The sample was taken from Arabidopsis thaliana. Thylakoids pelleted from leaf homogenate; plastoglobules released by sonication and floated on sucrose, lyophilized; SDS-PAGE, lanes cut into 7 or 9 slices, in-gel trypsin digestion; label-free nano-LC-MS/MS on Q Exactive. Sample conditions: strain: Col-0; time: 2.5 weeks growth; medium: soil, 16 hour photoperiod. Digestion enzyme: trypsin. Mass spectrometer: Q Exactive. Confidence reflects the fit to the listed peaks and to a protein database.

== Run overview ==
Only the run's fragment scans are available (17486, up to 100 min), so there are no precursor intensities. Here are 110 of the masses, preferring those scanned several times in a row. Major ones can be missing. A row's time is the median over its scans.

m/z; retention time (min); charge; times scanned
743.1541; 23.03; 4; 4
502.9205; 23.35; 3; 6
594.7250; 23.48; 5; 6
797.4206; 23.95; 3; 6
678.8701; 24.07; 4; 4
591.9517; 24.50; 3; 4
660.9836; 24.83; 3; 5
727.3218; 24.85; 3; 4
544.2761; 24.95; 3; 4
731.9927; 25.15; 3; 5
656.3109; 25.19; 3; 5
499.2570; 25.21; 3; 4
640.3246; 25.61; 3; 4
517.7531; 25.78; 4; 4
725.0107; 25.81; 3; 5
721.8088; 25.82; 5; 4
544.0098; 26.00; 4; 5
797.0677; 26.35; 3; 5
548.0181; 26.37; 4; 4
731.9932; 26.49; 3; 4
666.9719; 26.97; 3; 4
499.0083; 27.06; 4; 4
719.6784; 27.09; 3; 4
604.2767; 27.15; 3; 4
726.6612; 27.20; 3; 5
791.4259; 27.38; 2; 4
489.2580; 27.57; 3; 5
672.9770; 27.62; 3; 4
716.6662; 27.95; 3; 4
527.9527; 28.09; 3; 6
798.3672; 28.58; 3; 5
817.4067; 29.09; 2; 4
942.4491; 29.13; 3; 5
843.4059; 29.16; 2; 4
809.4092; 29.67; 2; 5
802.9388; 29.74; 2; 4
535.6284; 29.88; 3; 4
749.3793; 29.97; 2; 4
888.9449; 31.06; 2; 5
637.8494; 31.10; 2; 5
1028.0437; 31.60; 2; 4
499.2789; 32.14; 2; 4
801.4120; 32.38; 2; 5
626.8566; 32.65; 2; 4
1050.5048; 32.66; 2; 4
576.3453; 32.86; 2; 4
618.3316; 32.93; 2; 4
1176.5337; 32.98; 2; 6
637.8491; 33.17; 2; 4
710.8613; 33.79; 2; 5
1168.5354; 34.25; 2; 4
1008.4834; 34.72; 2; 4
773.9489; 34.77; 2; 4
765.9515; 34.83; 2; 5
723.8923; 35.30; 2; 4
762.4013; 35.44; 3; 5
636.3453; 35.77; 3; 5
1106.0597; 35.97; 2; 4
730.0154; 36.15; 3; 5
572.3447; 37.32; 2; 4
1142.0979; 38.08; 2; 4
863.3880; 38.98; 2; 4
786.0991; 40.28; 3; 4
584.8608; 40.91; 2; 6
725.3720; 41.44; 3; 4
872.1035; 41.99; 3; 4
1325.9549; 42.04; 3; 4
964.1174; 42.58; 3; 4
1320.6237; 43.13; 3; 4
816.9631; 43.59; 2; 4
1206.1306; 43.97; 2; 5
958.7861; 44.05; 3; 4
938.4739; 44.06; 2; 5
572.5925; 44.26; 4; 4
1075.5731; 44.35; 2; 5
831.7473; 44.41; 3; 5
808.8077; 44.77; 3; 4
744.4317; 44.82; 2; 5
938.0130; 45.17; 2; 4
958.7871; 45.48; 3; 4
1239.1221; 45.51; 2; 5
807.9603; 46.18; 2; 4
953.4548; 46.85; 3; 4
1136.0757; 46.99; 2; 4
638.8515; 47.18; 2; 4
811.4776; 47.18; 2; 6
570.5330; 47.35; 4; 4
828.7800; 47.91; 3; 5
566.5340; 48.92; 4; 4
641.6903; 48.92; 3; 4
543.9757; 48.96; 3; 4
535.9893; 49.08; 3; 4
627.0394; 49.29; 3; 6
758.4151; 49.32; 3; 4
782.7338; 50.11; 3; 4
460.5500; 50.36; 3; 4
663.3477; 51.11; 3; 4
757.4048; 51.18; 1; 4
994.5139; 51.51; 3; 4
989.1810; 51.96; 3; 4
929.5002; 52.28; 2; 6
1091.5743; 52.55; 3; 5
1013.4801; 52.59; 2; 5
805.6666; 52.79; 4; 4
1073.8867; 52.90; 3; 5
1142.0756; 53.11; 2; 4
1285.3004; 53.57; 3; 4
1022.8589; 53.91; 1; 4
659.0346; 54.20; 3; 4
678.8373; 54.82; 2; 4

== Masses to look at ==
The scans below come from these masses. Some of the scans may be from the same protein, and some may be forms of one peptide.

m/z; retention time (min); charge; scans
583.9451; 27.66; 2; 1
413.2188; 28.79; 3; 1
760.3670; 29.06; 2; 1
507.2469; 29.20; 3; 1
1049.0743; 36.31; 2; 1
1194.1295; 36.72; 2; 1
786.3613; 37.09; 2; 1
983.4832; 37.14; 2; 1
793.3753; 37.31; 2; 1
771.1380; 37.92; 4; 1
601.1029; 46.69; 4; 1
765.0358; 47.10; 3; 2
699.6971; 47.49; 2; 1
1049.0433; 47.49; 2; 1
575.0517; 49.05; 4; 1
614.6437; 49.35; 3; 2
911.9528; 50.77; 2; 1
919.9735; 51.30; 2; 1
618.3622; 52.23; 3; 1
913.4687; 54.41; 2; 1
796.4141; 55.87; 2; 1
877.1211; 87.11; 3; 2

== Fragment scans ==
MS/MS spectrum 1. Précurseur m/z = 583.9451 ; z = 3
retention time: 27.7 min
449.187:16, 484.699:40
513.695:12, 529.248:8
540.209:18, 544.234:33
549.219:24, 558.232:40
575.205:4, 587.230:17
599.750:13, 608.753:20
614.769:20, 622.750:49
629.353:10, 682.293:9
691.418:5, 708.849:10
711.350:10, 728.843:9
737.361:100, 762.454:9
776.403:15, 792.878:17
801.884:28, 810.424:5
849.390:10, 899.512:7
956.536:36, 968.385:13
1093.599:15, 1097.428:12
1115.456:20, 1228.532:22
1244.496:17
Peak annotations: b10^2 (587.230), b11^2 (622.750), y6 (691.418), y12^2 (708.849), y13-NH3^2 (728.843), y13^2 (737.361), y7 (762.454), y14-H2O^2 (792.878), y14^2 (801.884), y8 (899.512), y9 (956.536), y10 (1093.599), b11 (1244.496)
Assignment: FEGC[Carbamidomethyl]YHGHANAFLVK (0.99)

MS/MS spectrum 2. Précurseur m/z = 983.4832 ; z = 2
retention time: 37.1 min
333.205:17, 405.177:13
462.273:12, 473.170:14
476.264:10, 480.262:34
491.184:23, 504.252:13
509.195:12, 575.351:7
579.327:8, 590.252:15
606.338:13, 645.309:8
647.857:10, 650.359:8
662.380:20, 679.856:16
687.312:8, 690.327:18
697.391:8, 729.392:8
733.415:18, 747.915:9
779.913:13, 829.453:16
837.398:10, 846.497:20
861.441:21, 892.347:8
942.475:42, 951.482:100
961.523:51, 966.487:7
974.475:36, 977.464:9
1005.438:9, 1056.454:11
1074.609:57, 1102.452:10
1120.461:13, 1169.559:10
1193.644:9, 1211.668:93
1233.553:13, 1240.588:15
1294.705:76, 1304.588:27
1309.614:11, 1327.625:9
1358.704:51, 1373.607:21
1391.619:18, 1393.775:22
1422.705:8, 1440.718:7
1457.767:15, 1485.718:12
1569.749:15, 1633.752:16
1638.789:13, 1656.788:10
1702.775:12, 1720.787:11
Peak annotations: b4-H2O (491.184), b4 (509.195), b5-H2O (590.252), y11^2 (606.338), y12-CH4SO^2 (647.857), y6 (662.380), y12^2 (679.856), b12-H2O^2 (687.312), y13-CH4SO^2 (697.391), y13^2 (729.392), y7 (733.415), y14-CH4SO^2 (747.915), y14^2 (779.913), y8 (846.497), y15^2 (861.441), b7 (892.347), p-CH4SO^2 (951.482), y9 (961.523), p-H2O^2 (974.475), b8 (1005.438), y10 (1074.609), b9-H2O (1102.452), b9 (1120.461), b10-CH4SO (1169.559), y11-H2O (1193.644), y11 (1211.668), b10 (1233.553), b11-CH4SO (1240.588), y12-CH4SO (1294.705), b11 (1304.588), b12-CH4SO (1327.625), y12 (1358.704), b12-H2O (1373.607), b12 (1391.619), y13-CH4SO (1393.775), y13 (1457.767), b14-CH4SO (1569.749), b14 (1633.752), b15-CH4SO (1656.788), b15-H2O (1702.775), b15 (1720.787)
Assignment: EDYTVM[Oxidation]HLDLASLESVK (0.99)

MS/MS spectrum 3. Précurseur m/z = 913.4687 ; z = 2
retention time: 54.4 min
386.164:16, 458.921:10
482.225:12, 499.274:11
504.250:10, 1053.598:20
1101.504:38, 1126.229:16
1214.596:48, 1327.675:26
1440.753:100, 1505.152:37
Peak annotations: b4 (386.164), b5-NH3 (482.225), y9 (1101.504), y10 (1214.596), y11 (1327.675), y12 (1440.753)
Assignment: DNGVLLIFDEVMTGFR (0.90)

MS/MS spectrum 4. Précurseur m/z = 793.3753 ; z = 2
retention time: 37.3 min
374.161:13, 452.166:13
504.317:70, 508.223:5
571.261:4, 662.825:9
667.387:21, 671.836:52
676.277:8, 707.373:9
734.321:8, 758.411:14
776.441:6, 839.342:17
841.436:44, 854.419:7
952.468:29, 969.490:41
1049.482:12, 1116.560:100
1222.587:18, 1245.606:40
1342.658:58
Peak annotations: y4 (504.317), y10-H2O^2 (662.825), y5 (667.387), y10^2 (671.836), internal PEFQC[Propionamide] (676.277), internal PEFQC[Propionamide]Y (839.342), y6 (841.436), y7-NH3 (952.468), y7 (969.490), y8 (1116.560), y9 (1245.606), y10 (1342.658)
Assignment: ENPEFQC[Propionamide]YPIFK (0.90)

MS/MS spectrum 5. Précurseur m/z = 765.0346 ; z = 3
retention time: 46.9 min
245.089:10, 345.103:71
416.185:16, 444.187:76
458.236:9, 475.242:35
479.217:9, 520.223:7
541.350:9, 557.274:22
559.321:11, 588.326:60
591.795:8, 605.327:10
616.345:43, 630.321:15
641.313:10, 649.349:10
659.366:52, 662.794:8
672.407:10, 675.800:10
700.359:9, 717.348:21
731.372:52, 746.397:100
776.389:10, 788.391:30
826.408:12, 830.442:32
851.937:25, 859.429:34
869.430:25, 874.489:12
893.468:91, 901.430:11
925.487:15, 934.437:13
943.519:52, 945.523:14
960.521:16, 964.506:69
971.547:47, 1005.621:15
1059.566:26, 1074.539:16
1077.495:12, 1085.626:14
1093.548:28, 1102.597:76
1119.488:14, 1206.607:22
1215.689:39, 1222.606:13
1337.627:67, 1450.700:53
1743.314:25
Peak annotations: b3 (345.103), y3 (475.242), y4 (588.326), y5 (659.366), y12-NH3^2 (717.348), y6 (746.397), y7 (893.468), y8 (964.506), y9 (1093.548), y10 (1222.606), y11 (1337.627), y12 (1450.700)
Assignment: DNDVIASQLDEEAFSALWNR (0.99)

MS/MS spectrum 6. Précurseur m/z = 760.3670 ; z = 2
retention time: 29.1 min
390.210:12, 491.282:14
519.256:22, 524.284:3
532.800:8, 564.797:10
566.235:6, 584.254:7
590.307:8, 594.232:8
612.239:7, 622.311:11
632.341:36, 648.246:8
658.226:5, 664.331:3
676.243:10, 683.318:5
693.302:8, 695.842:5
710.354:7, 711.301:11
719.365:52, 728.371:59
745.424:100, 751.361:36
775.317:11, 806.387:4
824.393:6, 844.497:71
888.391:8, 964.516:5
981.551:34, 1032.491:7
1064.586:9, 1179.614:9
Peak annotations: y3 (390.210), y8^2 (491.282), y4 (519.256), y9-CH4SO^2 (532.800), y9^2 (564.797), y10^2 (622.311), y5 (632.341), a5 (648.246), b5-H2O (658.226), b5 (676.243), y11^2 (695.842), p-CH4SO^2 (728.371), y6 (745.424), p-H2O^2 (751.361), b6 (775.317), b7-CH4SO (824.393), y7 (844.497), b7 (888.391), y8-NH3 (964.516), y8 (981.551), y9-CH4SO (1064.586), y10-CH4SO (1179.614)
Assignment: EFDM[Oxidation]HVIIETNR (0.99)

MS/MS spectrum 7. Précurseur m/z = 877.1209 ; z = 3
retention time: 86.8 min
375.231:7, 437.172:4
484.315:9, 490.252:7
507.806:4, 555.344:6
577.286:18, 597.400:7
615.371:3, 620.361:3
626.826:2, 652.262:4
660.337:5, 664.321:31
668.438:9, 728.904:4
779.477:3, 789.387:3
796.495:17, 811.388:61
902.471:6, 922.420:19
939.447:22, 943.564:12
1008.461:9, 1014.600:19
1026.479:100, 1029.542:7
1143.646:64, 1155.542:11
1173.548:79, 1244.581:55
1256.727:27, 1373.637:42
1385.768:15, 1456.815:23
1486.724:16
Peak annotations: y3 (375.231), internal FSSD (437.172), b4 (484.315), y4 (490.252), b9^2 (507.806), y5 (577.286), b5 (597.400), b11-NH3^2 (620.361), y6 (664.321), b6 (668.438), b13^2 (728.904), b7-NH3 (779.477), b7 (796.495), y7 (811.388), y8-NH3 (922.420), y8 (939.447), b8 (943.564), y9-H2O (1008.461), b9 (1014.600), y9 (1026.479), b10 (1143.646), y10-H2O (1155.542), y10 (1173.548), y11 (1244.581), b11 (1256.727), y12 (1373.637), b12 (1385.768), b13 (1456.815), y13 (1486.724)
Assignment: LKLELAQFAELEAFSQFSSDLDK (0.99)

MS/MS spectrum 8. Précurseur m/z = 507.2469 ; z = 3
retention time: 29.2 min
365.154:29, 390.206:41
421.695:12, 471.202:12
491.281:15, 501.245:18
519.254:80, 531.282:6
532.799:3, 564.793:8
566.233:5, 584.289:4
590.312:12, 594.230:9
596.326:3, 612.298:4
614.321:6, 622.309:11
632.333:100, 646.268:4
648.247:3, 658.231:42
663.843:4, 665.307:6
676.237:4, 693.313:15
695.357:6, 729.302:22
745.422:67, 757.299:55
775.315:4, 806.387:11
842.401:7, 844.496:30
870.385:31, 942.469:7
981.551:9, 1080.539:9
The same neutral mass as scan 6, in a different charge state and at about the same time. Shared peaks include scan 6's y4, y5, y6, y7, y8, y8^2, y9^2 and y10^2.
Peak annotations: y3 (390.206), y8^2 (491.281), b8^2 (501.245), y4 (519.254), y9-CH4SO^2 (532.799), y9^2 (564.793), y10-CH4SO^2 (590.312), y5-H2O (614.321), y10^2 (622.309), y5 (632.333), a5 (648.247), b5-H2O (658.231), b5 (676.237), y6 (745.422), b6-H2O (757.299), b6 (775.315), y7 (844.496), b7-H2O (870.385), y8 (981.551)
Assignment: EFDM[Oxidation]HVIIETNR (0.99)

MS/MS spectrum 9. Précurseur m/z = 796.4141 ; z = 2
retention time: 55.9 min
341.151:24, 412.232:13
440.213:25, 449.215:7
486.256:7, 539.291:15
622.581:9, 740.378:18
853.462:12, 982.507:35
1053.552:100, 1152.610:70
Peak annotations: b3 (341.151), b4 (440.213), b5 (539.291), y6 (740.378), y7 (853.462), y8 (982.507), y9 (1053.552), y10 (1152.610)
Assignment: [Formyl]-TNPVVAEIFSLMSR (0.35)

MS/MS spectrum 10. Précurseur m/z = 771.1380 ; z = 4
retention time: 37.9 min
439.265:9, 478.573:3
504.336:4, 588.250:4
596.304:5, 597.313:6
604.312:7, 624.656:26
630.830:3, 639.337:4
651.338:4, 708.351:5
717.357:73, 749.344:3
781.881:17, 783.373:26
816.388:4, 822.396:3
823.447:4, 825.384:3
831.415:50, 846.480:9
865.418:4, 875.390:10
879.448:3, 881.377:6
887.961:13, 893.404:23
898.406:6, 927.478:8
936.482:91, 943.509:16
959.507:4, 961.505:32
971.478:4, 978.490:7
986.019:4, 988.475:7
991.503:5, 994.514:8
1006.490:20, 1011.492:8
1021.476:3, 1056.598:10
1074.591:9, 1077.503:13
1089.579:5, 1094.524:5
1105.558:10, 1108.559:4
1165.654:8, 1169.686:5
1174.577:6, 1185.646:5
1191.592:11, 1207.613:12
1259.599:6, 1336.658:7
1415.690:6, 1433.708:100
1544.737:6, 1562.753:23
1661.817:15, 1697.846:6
Peak annotations: y12^3 (478.573), y12-H2O^2 (708.351), y12^2 (717.357), y13^2 (781.881), y14^2 (831.415), y15-NH3^2 (879.448), y15^2 (887.961), y12-H2O (1415.690), y12 (1433.708), y13-H2O (1544.737), y13 (1562.753), y14 (1661.817)
Assignment: HLQGDGITK[Formyl]EVTLVETEM[Oxidation]RFVSFSTGR (0.20); or [Formyl]-HLQGDGITKEVTLVETEM[Oxidation]RFVSFSTGR (0.10)

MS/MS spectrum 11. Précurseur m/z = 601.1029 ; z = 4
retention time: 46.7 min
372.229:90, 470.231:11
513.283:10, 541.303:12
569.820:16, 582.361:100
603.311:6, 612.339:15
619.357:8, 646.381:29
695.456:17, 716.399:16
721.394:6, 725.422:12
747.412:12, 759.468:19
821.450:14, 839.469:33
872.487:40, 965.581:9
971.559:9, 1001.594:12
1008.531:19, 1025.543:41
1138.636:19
Peak annotations: y4 (372.229), internal NWLV (513.283), b5 (541.303), y6 (582.361), b6 (612.339), y7 (695.456), b7 (725.422), b8-H2O (821.450), b8 (839.469), y10 (965.581), b9-NH3 (1008.531), b9 (1025.543), b10 (1138.636)
Assignment: TPTQIALNWLVAQGNVIPIPGAK (0.90)

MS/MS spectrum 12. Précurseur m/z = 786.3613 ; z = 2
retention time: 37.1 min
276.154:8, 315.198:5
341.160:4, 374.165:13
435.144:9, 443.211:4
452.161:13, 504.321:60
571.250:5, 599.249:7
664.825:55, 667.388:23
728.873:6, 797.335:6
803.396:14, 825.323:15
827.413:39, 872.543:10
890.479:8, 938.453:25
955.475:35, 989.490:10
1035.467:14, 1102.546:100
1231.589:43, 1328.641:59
Relative to scan 4, the neutral mass is about 14.03 Da lighter. Shared peaks include scan 4's y4 and y5. Shifted by that mass: scan 4's y6 to 827.413, y7 to 955.475, y8 to 1102.546, y9 to 1231.589, y10 to 1328.641.
Peak annotations: internal QC[Carbamidomethyl]Y (452.161), y4 (504.321), b5-H2O (599.249), y10^2 (664.825), y5 (667.388), internal PEFQC[Carbamidomethyl]Y (825.323), y6 (827.413), y7-NH3 (938.453), y7 (955.475), y8 (1102.546), y9 (1231.589), y10 (1328.641)
Assignment: ENPEFQC[Carbamidomethyl]YPIFK (0.90)

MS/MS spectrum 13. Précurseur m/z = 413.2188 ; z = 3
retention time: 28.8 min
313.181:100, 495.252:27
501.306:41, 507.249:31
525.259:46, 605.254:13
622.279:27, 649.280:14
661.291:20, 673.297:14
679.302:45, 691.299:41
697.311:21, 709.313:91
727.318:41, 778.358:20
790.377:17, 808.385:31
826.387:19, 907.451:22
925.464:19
Peak annotations: b3 (313.181), y5 (501.306), y6-H2O (622.279), y7-H2O (709.313), y7 (727.318), y8-H2O (808.385), y8 (826.387), y9-H2O (907.451), y9 (925.464)
Assignment: LAQVVSDPSLGK, carrying an aluminium ion in place of three protons (+23.958 Da) at an undetermined site (0.40)

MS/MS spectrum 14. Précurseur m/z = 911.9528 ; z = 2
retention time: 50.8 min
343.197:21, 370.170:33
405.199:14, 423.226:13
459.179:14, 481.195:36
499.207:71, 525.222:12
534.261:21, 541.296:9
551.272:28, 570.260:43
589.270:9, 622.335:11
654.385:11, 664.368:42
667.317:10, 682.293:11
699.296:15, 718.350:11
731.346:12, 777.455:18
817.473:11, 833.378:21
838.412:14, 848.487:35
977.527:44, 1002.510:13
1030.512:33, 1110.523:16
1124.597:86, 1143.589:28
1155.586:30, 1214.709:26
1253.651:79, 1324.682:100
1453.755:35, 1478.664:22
Peak annotations: b3 (370.170), y3 (423.226), b4-H2O (481.195), b4 (499.207), y4-NH3 (534.261), y4 (551.272), b5 (570.260), y5 (664.368), b6 (699.296), y12-H2O^2 (718.350), y6 (777.455), y7 (848.487), y8 (977.527), y9 (1124.597), y10 (1253.651), y11 (1324.682)
Assignment: [Formyl]-NLNEAEFEALLQEFK (0.90)

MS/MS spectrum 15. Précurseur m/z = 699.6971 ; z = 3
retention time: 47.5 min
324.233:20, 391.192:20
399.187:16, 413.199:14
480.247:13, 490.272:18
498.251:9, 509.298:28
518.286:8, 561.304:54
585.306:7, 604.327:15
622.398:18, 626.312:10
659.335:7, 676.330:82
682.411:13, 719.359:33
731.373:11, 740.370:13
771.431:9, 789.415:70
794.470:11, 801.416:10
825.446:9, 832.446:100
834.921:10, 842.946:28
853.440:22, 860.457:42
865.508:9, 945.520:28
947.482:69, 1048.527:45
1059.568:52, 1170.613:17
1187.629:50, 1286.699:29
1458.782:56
Peak annotations: internal PEAT (399.187), b4 (413.199), y10-H2O^2 (585.306), y5 (604.327), internal PEATVQ (626.312), y6 (719.359), y7 (832.446), y15^2 (842.946), y8 (945.520), y9 (1059.568), y10-NH3 (1170.613), y10 (1187.629), y11 (1286.699), y13 (1458.782)
Assignment: [Acetyl]-AADLPEATVQNILDQESLK (0.99)

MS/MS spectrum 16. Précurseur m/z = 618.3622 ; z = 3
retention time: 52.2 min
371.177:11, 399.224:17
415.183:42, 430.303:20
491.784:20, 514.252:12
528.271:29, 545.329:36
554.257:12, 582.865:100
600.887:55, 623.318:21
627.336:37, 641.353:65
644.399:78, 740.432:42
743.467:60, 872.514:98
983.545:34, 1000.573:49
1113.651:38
Peak annotations: internal VDAL (399.224), internal VDEA (415.183), y4 (430.303), y9-H2O^2 (491.784), y5 (545.329), b6 (641.353), y6 (644.399), b7 (740.432), y7 (743.467), y8 (872.514), y9-NH3 (983.545), y9 (1000.573), y10 (1113.651)
Assignment: LLVDEAVLQEVVDALVK (0.99)

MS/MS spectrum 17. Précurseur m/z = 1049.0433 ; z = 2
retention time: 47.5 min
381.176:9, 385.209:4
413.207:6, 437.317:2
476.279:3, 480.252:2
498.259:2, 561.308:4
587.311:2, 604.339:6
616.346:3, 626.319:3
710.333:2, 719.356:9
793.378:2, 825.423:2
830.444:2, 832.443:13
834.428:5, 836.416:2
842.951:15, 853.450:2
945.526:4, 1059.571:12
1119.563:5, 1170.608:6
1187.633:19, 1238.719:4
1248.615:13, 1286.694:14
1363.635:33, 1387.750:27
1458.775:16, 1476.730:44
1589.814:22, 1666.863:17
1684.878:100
The same neutral mass as scan 15, in a different charge state and at about the same time. The peaks in common include that scan's y6, y7, y8, y9, y10, y11, y13 and y15^2.
Peak annotations: a4 (385.209), b4 (413.207), y4 (476.279), internal PEATV (498.259), y5-NH3 (587.311), y5 (604.339), internal PEATVQ (626.319), b7 (710.333), y6 (719.356), b8-H2O (793.378), y7 (832.443), y15-NH3^2 (834.428), y15^2 (842.951), y8 (945.526), y9 (1059.571), y10-NH3 (1170.608), y10 (1187.633), b12-NH3 (1248.615), y11 (1286.694), y12 (1387.750), y13 (1458.775), b14-NH3 (1476.730), y15-H2O (1666.863), y15 (1684.878)
Assignment: [Acetyl]-AADLPEATVQNILDQESLK (0.99)

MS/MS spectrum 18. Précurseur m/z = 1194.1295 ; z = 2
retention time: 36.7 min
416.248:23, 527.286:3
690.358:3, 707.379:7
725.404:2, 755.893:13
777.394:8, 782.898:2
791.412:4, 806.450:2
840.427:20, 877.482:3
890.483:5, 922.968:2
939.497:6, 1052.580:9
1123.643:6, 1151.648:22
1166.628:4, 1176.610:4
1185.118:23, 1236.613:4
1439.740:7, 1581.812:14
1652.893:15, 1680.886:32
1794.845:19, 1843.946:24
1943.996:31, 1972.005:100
Peak annotations: y5-NH3 (527.286), y6 (707.379), b6 (725.404), b13^2 (755.893), b14-NH3^2 (782.898), b14^2 (791.412), y7 (806.450), b7 (840.427), y8 (877.482), b8 (939.497), b9 (1052.580), b10 (1151.648), p-H2O^2 (1185.118), y11 (1236.613), b12 (1439.740), b14 (1581.812), a15 (1652.893), b15 (1680.886), b16 (1843.946), b17 (1972.005)
Assignment: RTEQPLDVLVC[Propionamide]NAAVYQPTAK (0.75)

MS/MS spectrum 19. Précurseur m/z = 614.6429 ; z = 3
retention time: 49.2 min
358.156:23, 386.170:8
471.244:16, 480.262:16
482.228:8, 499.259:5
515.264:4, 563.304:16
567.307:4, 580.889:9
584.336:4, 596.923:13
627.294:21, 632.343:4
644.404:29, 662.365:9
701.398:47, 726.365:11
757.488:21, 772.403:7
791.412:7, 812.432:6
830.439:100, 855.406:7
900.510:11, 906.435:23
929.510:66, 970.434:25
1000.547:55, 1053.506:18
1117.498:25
Peak annotations: b4 (386.170), y4 (480.262), b5-NH3 (482.228), b5 (499.259), y5 (627.294), y6-CH4SO (662.365), y6 (726.365), y7-CH4SO (791.412), y7 (855.406), y8-CH4SO (906.435), y8 (970.434), y9-CH4SO (1053.506), y9 (1117.498)
Assignment: DNGVLLIFDEVM[Oxidation]TGFR (0.99)

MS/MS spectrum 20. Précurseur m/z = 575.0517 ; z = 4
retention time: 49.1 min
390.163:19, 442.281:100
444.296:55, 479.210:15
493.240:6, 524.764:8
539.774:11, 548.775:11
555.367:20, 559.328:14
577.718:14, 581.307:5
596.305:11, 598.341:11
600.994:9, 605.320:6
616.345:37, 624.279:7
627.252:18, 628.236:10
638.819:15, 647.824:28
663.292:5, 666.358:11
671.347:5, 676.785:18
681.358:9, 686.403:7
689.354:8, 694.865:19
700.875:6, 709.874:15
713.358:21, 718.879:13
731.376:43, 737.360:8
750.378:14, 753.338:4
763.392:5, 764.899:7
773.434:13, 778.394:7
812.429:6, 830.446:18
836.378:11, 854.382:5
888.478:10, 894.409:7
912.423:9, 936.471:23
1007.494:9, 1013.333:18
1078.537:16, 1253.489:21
Peak annotations: y4 (442.281), b4 (479.210), y10-H2O^2 (539.774), y10^2 (548.775), y5 (555.367), y11-H2O^2 (596.305), y11^2 (605.320), b6-H2O (671.347), y13-H2O^2 (681.358), y6 (686.403), b6 (689.354), y7 (773.434), y8-H2O (894.409), y8 (912.423), y9-H2O (1007.494), y10-H2O (1078.537)
Assignment: SVYEPLQTGLIAIDSMIPIGR + an aluminium ion in place of three protons (+23.958 Da) (site open) (0.40)

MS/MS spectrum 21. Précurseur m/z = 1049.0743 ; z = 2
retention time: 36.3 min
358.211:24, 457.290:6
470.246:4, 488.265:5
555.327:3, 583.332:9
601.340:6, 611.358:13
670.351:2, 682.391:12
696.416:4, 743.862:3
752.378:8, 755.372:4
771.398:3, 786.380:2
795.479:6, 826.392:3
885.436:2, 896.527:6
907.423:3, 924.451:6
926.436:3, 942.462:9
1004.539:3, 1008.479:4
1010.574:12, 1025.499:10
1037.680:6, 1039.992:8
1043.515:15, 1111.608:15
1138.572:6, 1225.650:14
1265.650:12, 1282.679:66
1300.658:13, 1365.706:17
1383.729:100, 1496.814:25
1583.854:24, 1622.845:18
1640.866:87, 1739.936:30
Peak annotations: b3 (358.211), b4 (457.290), b6-H2O (583.332), b6 (601.340), y6 (611.358), y7 (682.391), b7-H2O (696.416), y8 (795.479), y9 (896.527), y10 (1010.574), y11 (1111.608), y12 (1225.650), y13-NH3 (1265.650), y13 (1282.679), y14-H2O (1365.706), y14 (1383.729), y15 (1496.814), y16 (1583.854), y17-H2O (1622.845), y17 (1640.866), y18 (1739.936)
Assignment: MIIVGSITGNTNTLAGNVPPK (0.99)

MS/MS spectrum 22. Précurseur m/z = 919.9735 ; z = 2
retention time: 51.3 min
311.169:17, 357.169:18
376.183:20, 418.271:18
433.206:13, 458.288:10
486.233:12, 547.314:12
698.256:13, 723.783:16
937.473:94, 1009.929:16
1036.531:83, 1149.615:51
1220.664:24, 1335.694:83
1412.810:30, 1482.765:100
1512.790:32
Peak annotations: y4 (418.271), b4-H2O (486.233), y5 (547.314), y9 (937.473), y10 (1036.531), y11 (1149.615), y12 (1220.664), y13 (1335.694), y14 (1482.765)
Assignment: EQVFDAIVSAMTELASK (0.90)

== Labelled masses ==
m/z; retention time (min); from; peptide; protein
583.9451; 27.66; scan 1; FEGC[Carbamidomethyl]YHGHANAFLVK; GSA1
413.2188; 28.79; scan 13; LAQVVSDPSLGK with an aluminium ion in place of three protons (+23.958 Da) (unlocalised) (only a guess); PORC, if the peptide is right
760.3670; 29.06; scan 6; EFDM[Oxidation]HVIIETNR; CRD1
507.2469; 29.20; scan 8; EFDM[Oxidation]HVIIETNR; CRD1
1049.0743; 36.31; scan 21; MIIVGSITGNTNTLAGNVPPK; PORC
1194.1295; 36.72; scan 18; RTEQPLDVLVC[Propionamide]NAAVYQPTAK (uncertain); PORC, if the peptide is right
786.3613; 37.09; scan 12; ENPEFQC[Carbamidomethyl]YPIFK; CRD1
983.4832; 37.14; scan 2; EDYTVM[Oxidation]HLDLASLESVK; PORC
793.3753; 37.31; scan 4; ENPEFQC[Propionamide]YPIFK; CRD1
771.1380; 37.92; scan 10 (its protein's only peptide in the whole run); HLQGDGITK[Formyl]EVTLVETEM[Oxidation]RFVSFSTGR (only a guess); CYP79F1 (or a close relative), if the peptide is right (rests on one peptide)
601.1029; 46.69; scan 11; TPTQIALNWLVAQGNVIPIPGAK; At1g06690
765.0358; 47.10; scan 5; DNDVIASQLDEEAFSALWNR; At5g22620
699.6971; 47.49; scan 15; [Acetyl]-AADLPEATVQNILDQESLK; GET3A
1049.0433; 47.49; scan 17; [Acetyl]-AADLPEATVQNILDQESLK; GET3A
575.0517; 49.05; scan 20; SVYEPLQTGLIAIDSMIPIGR with an aluminium ion in place of three protons (+23.958 Da) (unlocalised) (only a guess); atpA, if the peptide is right
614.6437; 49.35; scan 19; DNGVLLIFDEVM[Oxidation]TGFR; GSA1
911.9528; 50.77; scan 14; [Formyl]-NLNEAEFEALLQEFK; CRD1
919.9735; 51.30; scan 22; EQVFDAIVSAMTELASK; Uncharacterized protein (A0A178W2B7)
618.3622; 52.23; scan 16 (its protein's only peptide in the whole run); LLVDEAVLQEVVDALVK; At3g13160 (rests on one peptide)
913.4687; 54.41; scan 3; DNGVLLIFDEVMTGFR; GSA1
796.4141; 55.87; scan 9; [Formyl]-TNPVVAEIFSLMSR (only a guess); CRD1, if the peptide is right
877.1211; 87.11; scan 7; LKLELAQFAELEAFSQFSSDLDK; atpA

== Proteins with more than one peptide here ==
- Scans 1, 3 and 19: 2 peptides of Glutamate-1-semialdehyde 2,1-aminomutase 1, chloroplastic (GSA1, P42799). These scans cover residues 187-201 and 278-293 of its 474 residues.
- Scans 2 and 21: 2 peptides of Protochlorophyllide reductase C, chloroplastic (PORC, O48741). These scans cover residues 139-155 and 224-244 of its 401 residues. Scans 13 and 18 may belong here too.
- Scans 4, 6, 8, 12 and 14: 3 peptides of Magnesium-protoporphyrin IX monomethyl ester [oxidative] cyclase, chloroplastic (CRD1, Q9M591). These scans cover residues 89-103, 236-247 and 314-325 of its 409 residues. Scan 9 may belong here too.